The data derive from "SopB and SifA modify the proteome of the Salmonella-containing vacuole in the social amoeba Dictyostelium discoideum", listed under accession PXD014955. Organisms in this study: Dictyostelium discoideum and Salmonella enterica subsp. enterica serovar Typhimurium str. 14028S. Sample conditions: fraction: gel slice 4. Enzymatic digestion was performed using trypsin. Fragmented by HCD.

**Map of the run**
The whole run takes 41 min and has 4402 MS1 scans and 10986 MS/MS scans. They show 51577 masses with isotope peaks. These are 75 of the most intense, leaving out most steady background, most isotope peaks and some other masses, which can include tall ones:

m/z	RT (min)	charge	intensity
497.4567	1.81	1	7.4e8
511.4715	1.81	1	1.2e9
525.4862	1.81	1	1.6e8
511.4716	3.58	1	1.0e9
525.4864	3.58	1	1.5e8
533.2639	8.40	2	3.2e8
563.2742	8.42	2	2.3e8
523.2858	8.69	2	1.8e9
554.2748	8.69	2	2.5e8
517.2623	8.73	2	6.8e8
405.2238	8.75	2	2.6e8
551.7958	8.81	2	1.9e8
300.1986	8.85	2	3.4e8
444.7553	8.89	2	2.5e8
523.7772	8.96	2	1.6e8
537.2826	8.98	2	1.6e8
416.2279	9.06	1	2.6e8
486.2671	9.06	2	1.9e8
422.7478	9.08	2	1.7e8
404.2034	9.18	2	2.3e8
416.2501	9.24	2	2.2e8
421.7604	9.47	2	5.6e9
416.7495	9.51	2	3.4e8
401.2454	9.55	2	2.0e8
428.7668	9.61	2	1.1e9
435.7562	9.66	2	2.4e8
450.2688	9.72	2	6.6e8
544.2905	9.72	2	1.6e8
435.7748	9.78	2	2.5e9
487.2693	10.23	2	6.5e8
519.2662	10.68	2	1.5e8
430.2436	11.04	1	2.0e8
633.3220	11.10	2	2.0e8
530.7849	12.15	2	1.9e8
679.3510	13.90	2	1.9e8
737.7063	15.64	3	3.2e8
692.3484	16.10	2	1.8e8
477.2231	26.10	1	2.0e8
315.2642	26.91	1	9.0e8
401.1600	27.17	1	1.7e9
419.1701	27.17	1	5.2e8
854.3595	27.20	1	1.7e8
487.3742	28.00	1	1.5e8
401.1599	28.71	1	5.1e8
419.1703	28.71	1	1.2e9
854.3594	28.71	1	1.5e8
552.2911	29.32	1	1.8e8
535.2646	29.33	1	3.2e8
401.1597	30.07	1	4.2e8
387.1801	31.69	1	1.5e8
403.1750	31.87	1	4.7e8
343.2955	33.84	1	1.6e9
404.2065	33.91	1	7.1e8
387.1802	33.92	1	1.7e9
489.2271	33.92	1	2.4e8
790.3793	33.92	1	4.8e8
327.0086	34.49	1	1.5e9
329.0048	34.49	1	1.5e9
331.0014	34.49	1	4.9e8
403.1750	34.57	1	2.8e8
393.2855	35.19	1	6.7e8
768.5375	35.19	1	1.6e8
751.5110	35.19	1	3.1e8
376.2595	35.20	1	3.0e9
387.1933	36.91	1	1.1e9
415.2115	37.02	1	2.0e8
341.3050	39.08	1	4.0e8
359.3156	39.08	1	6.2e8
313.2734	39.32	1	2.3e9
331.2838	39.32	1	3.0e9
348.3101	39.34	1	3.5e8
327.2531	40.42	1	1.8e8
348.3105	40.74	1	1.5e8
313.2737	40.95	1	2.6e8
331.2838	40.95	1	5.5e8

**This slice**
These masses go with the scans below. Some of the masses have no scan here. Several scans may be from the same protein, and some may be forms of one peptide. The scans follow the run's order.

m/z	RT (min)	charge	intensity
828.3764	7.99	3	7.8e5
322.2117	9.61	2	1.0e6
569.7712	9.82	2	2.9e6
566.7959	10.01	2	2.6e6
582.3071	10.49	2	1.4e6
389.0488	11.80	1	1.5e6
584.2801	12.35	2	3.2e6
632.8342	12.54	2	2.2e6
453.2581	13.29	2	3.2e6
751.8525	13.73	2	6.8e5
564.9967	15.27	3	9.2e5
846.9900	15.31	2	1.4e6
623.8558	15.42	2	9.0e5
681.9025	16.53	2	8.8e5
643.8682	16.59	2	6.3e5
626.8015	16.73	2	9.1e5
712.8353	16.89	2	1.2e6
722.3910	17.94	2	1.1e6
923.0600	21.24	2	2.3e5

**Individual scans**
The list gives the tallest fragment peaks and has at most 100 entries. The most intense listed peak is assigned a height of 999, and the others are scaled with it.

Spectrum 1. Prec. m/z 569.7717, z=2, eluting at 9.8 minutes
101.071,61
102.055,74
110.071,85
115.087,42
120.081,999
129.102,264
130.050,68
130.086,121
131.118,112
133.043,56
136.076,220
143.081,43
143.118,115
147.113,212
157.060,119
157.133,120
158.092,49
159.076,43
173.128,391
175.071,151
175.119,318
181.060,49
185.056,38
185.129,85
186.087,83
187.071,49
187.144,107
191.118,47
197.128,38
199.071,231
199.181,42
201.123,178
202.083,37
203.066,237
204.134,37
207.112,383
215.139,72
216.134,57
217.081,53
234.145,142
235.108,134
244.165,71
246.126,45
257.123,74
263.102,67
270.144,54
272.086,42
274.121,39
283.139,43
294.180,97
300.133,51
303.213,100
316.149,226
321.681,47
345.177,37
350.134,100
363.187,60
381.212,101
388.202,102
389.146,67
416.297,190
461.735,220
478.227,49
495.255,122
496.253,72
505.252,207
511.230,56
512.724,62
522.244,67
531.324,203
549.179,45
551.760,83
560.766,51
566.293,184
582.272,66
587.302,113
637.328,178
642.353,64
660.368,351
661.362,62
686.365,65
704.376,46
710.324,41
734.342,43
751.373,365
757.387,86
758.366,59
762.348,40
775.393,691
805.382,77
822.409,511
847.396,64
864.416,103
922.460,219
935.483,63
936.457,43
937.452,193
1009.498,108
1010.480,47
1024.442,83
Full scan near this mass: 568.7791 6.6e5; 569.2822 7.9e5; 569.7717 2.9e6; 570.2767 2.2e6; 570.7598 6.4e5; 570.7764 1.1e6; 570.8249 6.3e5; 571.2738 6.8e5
Assignments: {"175.119": "y1", "303.213": "y2", "416.297": "y3", "531.324": "y4", "660.368": "y5", "775.393": "y6", "388.202": "y6²⁺", "922.460": "y7", "461.735": "y7²⁺", "1009.498": "y8", "505.252": "y8²⁺", "130.050": "b1", "217.081": "b2", "158.092": "y1-NH3", "642.353": "y5-H2O", "321.681": "y5-H2O²⁺", "757.387": "y6-H2O", "758.366": "y6-NH3", "496.253": "y8-H2O²⁺", "199.071": "b2-H2O", "102.055": "a1", "560.766": "p-H2O²⁺", "350.134": "int(SFD)", "120.081": "imm F"}
Match: (+42.01)-SSFDEDIKR (0.99)

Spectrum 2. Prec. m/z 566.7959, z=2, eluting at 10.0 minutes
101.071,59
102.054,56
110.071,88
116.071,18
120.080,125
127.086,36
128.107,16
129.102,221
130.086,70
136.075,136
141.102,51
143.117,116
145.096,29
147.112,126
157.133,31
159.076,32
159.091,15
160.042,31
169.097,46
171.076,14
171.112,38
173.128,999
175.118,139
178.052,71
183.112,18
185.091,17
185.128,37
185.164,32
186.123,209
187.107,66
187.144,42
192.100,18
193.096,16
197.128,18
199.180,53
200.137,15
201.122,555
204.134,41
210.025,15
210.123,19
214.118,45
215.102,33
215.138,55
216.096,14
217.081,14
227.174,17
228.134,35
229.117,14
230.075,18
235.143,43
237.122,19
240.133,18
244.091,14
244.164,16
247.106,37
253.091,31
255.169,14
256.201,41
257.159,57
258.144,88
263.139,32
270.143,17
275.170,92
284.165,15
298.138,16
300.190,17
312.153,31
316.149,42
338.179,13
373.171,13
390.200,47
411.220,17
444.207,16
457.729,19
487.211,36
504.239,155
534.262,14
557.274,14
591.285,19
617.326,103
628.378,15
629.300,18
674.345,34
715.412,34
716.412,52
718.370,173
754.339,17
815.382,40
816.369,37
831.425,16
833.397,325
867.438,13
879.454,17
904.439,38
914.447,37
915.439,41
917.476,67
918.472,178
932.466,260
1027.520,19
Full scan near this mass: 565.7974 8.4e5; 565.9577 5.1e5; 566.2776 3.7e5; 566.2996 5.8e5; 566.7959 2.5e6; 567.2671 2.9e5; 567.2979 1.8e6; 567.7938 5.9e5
Assignments: {"147.112": "y1", "275.170": "y2", "390.200": "y3", "504.239": "y4", "617.326": "y5", "718.370": "y6", "833.397": "y7", "932.466": "y8", "201.122": "b2", "300.190": "b3", "129.102": "y1-H2O", "130.086": "y1-NH3", "257.159": "y2-H2O", "258.144": "y2-NH3", "373.171": "y3-NH3", "487.211": "y4-NH3", "815.382": "y7-H2O", "816.369": "y7-NH3", "914.447": "y8-H2O", "915.439": "y8-NH3", "457.729": "y8-H2O²⁺", "183.112": "b2-H2O", "173.128": "a2", "187.107": "int(VD-CO)", "187.144": "int(TI-CO)", "197.128": "int(TI-H2O)", "200.137": "int(IN-CO)", "215.102": "int(VD)", "215.138": "int(TI)", "216.096": "int(DQ-CO)", "217.081": "int(DT)", "228.134": "int(IN)", "230.075": "int(ND)", "244.091": "int(DQ)", "298.138": "int(VDT-H2O)", "316.149": "int(VDT)", "444.207": "int(DTIN)", "101.071": "imm Q"}
Match: SLVDTINDQK (0.99)

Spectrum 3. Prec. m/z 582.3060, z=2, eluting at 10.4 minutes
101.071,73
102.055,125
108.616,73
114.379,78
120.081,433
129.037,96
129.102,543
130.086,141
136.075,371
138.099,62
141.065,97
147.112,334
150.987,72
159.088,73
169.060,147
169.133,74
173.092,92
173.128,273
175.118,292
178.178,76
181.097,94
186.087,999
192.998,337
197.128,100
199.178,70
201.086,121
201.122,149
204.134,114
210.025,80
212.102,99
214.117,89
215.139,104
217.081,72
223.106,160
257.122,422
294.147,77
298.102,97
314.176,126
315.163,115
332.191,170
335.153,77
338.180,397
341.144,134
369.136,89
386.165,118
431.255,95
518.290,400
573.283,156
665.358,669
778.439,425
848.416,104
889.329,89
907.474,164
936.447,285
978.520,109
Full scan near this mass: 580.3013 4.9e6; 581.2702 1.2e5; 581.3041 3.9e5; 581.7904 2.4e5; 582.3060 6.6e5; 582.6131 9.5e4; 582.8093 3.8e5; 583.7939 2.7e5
Assignments: {"147.112": "y1", "204.134": "y2", "332.191": "y3", "431.255": "y4", "518.290": "y5", "665.358": "y6", "778.439": "y7", "907.474": "y8", "978.520": "y9", "186.087": "b2", "257.122": "b3", "386.165": "b4", "129.102": "y1-H2O", "130.086": "y1-NH3", "315.163": "y3-NH3", "169.060": "b2-NH3", "369.136": "b4-NH3", "173.092": "int(AE-CO)", "201.086": "int(AE)", "101.071": "imm Q", "102.055": "imm E", "120.081": "imm F"}
Match: ANAEIFSVQGK (0.99)

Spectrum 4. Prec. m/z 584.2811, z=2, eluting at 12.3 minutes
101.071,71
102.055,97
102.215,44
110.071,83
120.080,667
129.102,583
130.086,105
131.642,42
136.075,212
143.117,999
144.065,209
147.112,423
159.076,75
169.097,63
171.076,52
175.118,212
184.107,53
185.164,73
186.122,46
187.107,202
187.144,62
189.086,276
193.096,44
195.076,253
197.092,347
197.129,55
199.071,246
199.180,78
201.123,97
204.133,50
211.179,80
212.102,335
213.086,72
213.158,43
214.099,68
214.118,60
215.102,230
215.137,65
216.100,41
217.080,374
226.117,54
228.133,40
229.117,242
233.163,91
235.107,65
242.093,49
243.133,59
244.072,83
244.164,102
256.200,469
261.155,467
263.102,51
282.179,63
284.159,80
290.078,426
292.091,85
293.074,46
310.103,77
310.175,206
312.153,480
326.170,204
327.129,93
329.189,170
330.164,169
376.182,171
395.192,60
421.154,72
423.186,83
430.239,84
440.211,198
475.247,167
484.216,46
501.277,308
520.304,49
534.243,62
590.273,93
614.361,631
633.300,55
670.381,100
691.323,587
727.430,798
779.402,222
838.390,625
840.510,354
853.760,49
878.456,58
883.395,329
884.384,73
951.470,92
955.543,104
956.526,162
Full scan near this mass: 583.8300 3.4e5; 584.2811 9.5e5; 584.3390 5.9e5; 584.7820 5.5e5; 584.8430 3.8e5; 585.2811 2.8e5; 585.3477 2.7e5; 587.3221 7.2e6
Assignments: {"147.112": "y1", "261.155": "y2", "376.182": "y3", "475.247": "y4", "590.273": "y5", "691.323": "y6", "838.390": "y7", "951.470": "y8", "217.080": "b2", "330.164": "b3", "129.102": "y1-H2O", "130.086": "y1-NH3", "199.071": "b2-H2O", "312.153": "b3-H2O", "189.086": "a2", "120.080": "imm F"}
Match: DTIFTDVDNK (0.99)

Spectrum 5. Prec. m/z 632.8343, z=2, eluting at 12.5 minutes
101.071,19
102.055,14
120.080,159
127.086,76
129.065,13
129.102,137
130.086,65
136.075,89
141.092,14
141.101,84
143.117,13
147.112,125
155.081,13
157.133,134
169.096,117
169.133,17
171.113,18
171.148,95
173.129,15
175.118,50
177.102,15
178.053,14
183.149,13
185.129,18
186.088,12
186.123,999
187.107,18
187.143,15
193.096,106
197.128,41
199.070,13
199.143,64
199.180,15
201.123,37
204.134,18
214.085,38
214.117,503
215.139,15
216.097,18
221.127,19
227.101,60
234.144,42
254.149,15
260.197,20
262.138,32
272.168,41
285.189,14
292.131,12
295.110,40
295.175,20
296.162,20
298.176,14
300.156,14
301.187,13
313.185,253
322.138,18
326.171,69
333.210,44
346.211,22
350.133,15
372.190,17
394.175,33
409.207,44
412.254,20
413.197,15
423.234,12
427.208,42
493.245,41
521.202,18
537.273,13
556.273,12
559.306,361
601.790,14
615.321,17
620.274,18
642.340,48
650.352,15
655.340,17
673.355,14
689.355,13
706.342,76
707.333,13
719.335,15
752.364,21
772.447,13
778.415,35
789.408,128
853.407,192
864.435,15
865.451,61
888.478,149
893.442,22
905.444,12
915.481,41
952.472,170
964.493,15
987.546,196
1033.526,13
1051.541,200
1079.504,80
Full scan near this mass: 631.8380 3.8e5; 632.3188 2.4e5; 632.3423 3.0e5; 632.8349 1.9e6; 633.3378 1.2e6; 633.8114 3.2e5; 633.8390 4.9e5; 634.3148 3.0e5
Assignments: {"147.112": "y1", "234.144": "y2", "333.210": "y3", "559.306": "y5", "706.342": "y6", "853.407": "y7", "427.208": "y7²⁺", "952.472": "y8", "1051.541": "y9", "214.117": "b2", "313.185": "b3", "412.254": "b4", "129.102": "y1-H2O", "130.086": "y1-NH3", "642.340": "y6-CH4SO", "789.408": "y7-CH4SO", "888.478": "y8-CH4SO", "987.546": "y9-CH4SO", "1033.526": "y9-H2O", "295.175": "b3-H2O", "296.162": "b3-NH3", "186.123": "a2", "285.189": "a3", "169.096": "int(VS-H2O)", "171.148": "int(VV-CO)", "187.107": "int(VS)", "199.143": "int(VV)", "227.101": "int(PE)", "295.110": "int(FM(+15.99))", "326.171": "int(PEV)", "346.211": "int(VVF)", "394.175": "int(VFM(+15.99))", "413.197": "int(PEVS)", "493.245": "int(VVFM(+15.99))", "521.202": "int(FM(+15.99)PE)", "102.055": "imm E", "120.080": "imm F"}
Match: NVVVFM(+15.99)PEVSK (0.99)

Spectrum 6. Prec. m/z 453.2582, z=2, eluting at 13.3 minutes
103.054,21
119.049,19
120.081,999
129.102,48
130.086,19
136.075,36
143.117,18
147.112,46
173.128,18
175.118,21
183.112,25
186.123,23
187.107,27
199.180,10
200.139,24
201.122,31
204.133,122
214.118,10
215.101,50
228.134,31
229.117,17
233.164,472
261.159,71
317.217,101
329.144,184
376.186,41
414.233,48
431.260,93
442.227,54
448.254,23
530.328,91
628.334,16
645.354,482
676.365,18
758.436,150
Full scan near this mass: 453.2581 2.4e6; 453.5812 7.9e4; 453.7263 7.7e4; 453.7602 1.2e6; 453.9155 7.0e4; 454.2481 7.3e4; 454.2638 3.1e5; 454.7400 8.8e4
Assignments: {"147.112": "y1", "204.133": "y2", "317.217": "y3", "431.260": "y4", "530.328": "y5", "645.354": "y6", "758.436": "y7", "261.159": "b2", "376.186": "b3", "129.102": "y1-H2O", "130.086": "y1-NH3", "186.123": "y2-H2O", "187.107": "y2-NH3", "414.233": "y4-NH3", "628.334": "y6-NH3", "233.164": "a2", "200.139": "int(NL-CO)", "201.122": "int(LD-CO)", "214.118": "int(VN)", "215.101": "int(DV)", "228.134": "int(NL)", "229.117": "int(LD)", "329.144": "int(DVN)", "442.227": "int(LDVN)", "120.081": "imm F"}
Match: FLDVNLGK (0.99)

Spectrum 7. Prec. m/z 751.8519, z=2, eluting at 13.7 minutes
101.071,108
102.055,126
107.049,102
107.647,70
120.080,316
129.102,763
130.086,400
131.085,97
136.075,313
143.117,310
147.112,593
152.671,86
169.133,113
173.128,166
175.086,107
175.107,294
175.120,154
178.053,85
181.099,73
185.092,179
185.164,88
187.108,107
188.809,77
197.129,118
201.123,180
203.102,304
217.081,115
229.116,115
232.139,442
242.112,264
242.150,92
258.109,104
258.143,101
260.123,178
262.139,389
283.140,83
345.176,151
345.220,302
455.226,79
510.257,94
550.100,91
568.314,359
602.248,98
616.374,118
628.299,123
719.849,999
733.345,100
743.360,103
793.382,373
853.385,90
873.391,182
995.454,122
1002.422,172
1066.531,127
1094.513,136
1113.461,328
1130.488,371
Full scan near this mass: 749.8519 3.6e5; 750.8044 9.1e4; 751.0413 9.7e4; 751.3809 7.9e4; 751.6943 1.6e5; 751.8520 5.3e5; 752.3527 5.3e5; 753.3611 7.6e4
Assignments: {"147.112": "y1", "262.139": "y2", "510.257": "y4", "873.391": "y7", "1002.422": "y8", "1130.488": "y9", "203.102": "b2", "260.123": "b3", "1094.513": "b10", "129.102": "y1-H2O", "130.086": "y1-NH3", "1113.461": "y9-NH3", "185.092": "b2-H2O", "242.112": "b3-H2O", "175.107": "a2", "101.071": "imm Q", "102.055": "imm E", "120.080": "imm F"}
Match: TTGIQESEFTFDK (0.98)

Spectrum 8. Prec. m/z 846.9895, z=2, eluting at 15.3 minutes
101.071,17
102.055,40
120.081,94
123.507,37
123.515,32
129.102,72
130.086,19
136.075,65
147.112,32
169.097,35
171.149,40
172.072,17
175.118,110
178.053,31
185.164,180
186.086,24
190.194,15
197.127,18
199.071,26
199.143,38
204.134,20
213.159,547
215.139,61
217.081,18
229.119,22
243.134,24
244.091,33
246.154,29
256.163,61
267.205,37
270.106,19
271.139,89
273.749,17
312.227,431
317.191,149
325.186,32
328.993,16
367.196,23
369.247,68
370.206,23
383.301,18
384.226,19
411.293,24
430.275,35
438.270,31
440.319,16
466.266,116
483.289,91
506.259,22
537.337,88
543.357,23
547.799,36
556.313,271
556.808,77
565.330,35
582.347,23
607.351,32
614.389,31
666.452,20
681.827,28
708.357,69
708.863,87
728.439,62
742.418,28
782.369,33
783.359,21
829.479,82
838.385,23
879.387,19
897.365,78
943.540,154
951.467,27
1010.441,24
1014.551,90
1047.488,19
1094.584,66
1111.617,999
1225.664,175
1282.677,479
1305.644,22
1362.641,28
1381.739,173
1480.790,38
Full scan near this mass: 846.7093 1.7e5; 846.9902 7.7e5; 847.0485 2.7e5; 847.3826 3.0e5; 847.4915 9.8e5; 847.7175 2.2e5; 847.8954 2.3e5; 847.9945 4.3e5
Assignments: {"175.118": "y1", "246.154": "y2", "317.191": "y3", "430.275": "y4", "543.357": "y5", "614.389": "y6", "728.439": "y7", "829.479": "y8", "943.540": "y9", "1014.551": "y10", "1111.617": "y11", "556.313": "y11²⁺", "1225.664": "y12", "1282.677": "y13", "1381.739": "y14", "1480.790": "y15", "213.159": "b2", "312.227": "b3", "411.293": "b4", "582.347": "b6", "1094.584": "y11-NH3", "547.799": "y11-NH3²⁺", "565.330": "b6-NH3", "185.164": "a2", "383.301": "a4", "169.097": "int(PA)", "171.149": "int(VV-CO)", "172.072": "int(GN)", "186.086": "int(AN)", "199.143": "int(VV)", "256.163": "int(VVG)", "271.139": "int(VGN)", "369.247": "int(LVVG)", "370.206": "int(VVGN)"}
Match: VLVVGNPANTNALIAAR (0.99)

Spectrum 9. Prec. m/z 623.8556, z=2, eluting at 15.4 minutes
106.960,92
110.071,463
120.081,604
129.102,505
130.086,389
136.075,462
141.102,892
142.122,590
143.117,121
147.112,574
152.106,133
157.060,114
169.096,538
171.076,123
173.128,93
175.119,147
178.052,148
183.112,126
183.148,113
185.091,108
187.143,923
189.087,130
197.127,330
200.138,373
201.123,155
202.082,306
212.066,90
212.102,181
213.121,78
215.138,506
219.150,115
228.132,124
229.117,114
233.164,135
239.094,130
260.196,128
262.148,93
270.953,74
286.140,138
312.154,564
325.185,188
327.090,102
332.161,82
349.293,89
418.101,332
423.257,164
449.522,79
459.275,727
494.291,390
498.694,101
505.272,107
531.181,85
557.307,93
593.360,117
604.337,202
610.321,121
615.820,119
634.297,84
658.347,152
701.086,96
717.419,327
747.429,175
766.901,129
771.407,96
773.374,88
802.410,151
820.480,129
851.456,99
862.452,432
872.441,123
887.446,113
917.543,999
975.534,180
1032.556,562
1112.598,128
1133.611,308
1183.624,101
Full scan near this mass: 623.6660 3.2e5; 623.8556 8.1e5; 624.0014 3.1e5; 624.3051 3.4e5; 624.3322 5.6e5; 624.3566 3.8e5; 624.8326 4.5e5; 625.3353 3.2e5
Assignments: {"147.112": "y1", "260.196": "y2", "423.257": "y3", "494.291": "y4", "593.360": "y5", "820.480": "y7", "917.543": "y8", "459.275": "y8²⁺", "1032.556": "y9", "1133.611": "y10", "215.138": "b2", "129.102": "y1-H2O", "130.086": "y1-NH3", "197.127": "b2-H2O", "312.154": "b3-H2O", "187.143": "a2", "325.185": "int(PNL)", "658.347": "int(PNLVAY)", "136.075": "imm Y"}
Match: ITDPNLVAYIK (0.99)

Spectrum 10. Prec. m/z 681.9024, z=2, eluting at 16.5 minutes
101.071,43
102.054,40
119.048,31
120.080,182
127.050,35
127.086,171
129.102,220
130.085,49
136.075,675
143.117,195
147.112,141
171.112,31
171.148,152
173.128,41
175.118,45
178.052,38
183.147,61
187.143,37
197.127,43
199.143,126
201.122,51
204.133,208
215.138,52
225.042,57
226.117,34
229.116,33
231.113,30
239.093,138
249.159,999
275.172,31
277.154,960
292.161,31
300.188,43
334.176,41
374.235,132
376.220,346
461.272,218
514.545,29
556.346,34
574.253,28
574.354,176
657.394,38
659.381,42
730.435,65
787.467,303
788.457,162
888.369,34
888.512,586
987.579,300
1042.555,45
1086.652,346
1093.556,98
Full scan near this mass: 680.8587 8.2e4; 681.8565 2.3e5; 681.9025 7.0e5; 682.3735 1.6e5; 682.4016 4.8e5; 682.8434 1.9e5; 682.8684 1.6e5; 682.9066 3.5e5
Assignments: {"147.112": "y1", "204.133": "y2", "374.235": "y4", "461.272": "y5", "574.354": "y6", "730.435": "y8", "787.467": "y9", "888.512": "y10", "987.579": "y11", "1086.652": "y12", "277.154": "b2", "376.220": "b3", "129.102": "y1-H2O", "130.085": "y1-NH3", "300.188": "y3-NH3", "556.346": "y6-H2O", "249.159": "a2", "143.117": "int(GI-CO)", "171.112": "int(GI)", "171.148": "int(VV-CO)", "173.128": "int(VT-CO)", "199.143": "int(VV)", "201.122": "int(VT)", "136.075": "imm Y"}
Match: YIVVTGGVLSGIGK (0.99)

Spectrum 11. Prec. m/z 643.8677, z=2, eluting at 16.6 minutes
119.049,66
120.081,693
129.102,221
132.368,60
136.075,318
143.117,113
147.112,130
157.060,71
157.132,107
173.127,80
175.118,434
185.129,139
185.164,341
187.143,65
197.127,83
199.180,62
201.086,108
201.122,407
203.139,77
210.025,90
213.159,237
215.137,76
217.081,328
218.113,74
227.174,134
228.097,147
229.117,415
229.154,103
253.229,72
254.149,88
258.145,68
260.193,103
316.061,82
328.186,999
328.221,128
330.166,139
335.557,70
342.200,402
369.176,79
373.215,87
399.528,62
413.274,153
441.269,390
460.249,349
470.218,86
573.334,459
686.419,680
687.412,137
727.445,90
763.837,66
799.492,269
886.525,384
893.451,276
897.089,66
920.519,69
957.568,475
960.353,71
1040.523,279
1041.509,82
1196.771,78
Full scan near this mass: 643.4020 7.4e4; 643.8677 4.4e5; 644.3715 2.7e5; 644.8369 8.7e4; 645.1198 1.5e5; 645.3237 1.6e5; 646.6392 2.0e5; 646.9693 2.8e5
Assignments: {"175.118": "y1", "373.215": "y3", "460.249": "y4", "573.334": "y5", "686.419": "y6", "799.492": "y7", "886.525": "y8", "957.568": "y9", "217.081": "b2", "330.166": "b3", "470.218": "b5-H2O"}
Match: TDIASIIISPTR (0.99)

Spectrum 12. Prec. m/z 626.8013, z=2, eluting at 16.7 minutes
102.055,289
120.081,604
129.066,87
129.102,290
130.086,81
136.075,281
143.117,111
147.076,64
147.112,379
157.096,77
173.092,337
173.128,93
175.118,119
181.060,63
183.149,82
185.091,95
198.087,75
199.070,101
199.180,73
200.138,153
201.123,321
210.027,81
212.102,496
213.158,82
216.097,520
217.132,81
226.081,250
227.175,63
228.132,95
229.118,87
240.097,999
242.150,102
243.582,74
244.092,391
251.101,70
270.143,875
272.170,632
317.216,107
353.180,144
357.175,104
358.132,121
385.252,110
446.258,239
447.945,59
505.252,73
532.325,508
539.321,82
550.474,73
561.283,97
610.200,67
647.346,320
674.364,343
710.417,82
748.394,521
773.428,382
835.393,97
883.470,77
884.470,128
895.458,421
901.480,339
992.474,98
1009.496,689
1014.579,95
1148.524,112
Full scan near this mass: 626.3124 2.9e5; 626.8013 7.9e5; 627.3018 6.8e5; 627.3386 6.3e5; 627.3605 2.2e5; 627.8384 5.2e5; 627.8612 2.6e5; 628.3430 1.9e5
Assignments: {"175.118": "y1", "272.170": "y2", "385.252": "y3", "532.325": "y4", "647.346": "y5", "748.394": "y6", "895.458": "y7", "1009.496": "y8", "505.252": "y8²⁺", "244.092": "b2", "358.132": "b3", "992.474": "y8-NH3", "226.081": "b2-H2O", "216.097": "a2", "102.055": "imm E", "120.081": "imm F"}
Match: NENFTDFIPR (0.99)

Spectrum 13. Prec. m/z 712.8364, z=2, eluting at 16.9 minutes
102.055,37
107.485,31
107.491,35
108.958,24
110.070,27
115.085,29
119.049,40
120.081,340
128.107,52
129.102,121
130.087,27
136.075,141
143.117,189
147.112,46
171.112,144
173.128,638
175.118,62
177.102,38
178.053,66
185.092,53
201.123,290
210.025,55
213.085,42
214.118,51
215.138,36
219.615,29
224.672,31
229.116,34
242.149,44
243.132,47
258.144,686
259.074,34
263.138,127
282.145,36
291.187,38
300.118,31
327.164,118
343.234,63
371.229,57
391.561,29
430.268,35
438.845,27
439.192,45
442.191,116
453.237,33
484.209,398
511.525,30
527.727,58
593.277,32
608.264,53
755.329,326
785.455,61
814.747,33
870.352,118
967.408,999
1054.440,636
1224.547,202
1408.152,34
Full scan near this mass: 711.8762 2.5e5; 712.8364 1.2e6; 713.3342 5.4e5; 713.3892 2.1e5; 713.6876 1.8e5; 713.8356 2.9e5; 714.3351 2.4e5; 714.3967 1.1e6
Assignments: {"175.118": "y1", "608.264": "y4", "755.329": "y5", "870.352": "y6", "967.408": "y7", "484.209": "y7²⁺", "1054.440": "y8", "527.727": "y8²⁺", "1224.547": "y10", "201.123": "b2", "258.144": "b3", "371.229": "b4", "173.128": "a2", "343.234": "a4", "143.117": "int(LG-CO)", "171.112": "int(LG)", "185.092": "int(SP)", "213.085": "int(PD)", "300.118": "int(SPD)", "120.081": "imm F"}
Match: SLGLSPDFC(+57.02)LC(+57.02)R (0.99)

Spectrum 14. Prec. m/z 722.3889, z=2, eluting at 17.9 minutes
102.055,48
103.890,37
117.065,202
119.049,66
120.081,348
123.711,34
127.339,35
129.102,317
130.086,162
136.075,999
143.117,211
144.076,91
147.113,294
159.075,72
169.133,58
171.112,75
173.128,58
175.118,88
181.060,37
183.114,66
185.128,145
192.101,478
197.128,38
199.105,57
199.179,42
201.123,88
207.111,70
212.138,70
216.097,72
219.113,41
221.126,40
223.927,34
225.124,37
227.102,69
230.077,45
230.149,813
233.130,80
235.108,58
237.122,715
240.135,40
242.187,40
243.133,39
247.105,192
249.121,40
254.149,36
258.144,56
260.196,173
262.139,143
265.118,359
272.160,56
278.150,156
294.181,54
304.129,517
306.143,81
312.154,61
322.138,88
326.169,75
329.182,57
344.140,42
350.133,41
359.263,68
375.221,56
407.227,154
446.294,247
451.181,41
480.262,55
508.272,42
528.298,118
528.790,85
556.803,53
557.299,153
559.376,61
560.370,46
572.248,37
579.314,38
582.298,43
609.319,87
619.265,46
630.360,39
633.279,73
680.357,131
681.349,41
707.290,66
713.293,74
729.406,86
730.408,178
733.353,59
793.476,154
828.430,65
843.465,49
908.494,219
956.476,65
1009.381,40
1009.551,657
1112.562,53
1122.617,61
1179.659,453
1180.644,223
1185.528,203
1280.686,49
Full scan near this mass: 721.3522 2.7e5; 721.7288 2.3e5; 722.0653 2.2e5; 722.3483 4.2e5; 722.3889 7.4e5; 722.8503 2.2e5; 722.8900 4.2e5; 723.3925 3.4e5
Assignments: {"147.113": "y1", "260.196": "y2", "359.263": "y3", "446.294": "y4", "559.376": "y5", "793.476": "y7", "908.494": "y8", "1009.551": "y9", "1122.617": "y10", "1179.659": "y11", "1280.686": "y12", "265.118": "b2", "322.138": "b3", "129.102": "y1-H2O", "130.086": "y1-NH3", "242.187": "y2-H2O", "247.105": "b2-H2O", "304.129": "b3-H2O", "633.279": "b6-H2O", "237.122": "a2", "143.117": "int(GL-CO)", "159.075": "int(TG)", "171.112": "int(GL)", "173.128": "int(LS-CO)", "183.114": "int(LS-H2O)", "201.123": "int(LS)", "207.111": "int(AY-CO)", "235.108": "int(AY)", "254.149": "int(TGL-H2O)", "272.160": "int(TGL)", "350.133": "int(DAY)", "451.181": "int(TDAY)", "136.075": "imm Y"}
Match: YTGLTDAYLSVIK (0.99)

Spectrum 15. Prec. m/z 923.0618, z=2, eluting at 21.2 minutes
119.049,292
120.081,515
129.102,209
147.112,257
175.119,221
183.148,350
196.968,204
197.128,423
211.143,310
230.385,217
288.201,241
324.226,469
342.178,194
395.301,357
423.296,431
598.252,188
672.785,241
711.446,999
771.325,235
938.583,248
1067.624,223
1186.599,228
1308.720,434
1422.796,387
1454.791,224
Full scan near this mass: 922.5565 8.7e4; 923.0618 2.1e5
Assignments: {"175.119": "y1", "288.201": "y2", "711.446": "y6", "938.583": "y8", "1308.720": "y11", "197.128": "b2", "423.296": "b4", "395.301": "a4", "324.226": "int(PIL)"}
Match: VPILLNQQNLPNLVLR with an M+1 precursor (0.90)

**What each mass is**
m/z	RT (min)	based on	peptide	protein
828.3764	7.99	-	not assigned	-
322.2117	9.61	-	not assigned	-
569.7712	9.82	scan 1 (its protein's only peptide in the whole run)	(+42.01)-SSFDEDIKR	atg5 (rests on one peptide)
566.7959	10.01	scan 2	SLVDTINDQK	mdhB
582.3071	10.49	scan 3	ANAEIFSVQGK	mdhB
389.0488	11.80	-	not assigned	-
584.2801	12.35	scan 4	DTIFTDVDNK	ctps
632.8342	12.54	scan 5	NVVVFM(+15.99)PEVSK	ctps
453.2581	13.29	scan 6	FLDVNLGK	ctps
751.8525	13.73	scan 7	TTGIQESEFTFDK	gpaD
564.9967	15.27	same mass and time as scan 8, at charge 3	VLVVGNPANTNALIAAR	mdhB
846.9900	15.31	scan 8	VLVVGNPANTNALIAAR	mdhB
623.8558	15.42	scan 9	ITDPNLVAYIK	DDB_G0293552
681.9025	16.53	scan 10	YIVVTGGVLSGIGK	ctps
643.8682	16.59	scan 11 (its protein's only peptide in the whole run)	TDIASIIISPTR	ddx55 (rests on one peptide)
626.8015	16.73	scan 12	NENFTDFIPR	DDB_G0293552
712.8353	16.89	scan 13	SLGLSPDFC(+57.02)LC(+57.02)R	ctps
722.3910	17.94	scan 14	YTGLTDAYLSVIK	ctps
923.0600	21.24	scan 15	VPILLNQQNLPNLVLR with an M+1 precursor	ctps

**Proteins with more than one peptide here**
- Scans 2, 3 and 8: 3 peptides of Probable malate dehydrogenase 2, mitochondrial (mdhB, Q54D04). These scans cover residues 124-134, 147-163 and 225-234 of its 348 residues.
- Scans 4, 5, 6, 10, 13, 14 and 15: 7 peptides of CTP synthase (ctps, Q54V77). These scans cover residues 3-16, 77-84, 206-217, 253-268, 320-332, 443-453 and 466-475 of its 569 residues.
- Scans 9 and 12: 2 peptides of UPF0652 protein (DDB_G0293552, Q54BM8). These scans cover residues 200-209 and 594-604 of its 677 residues.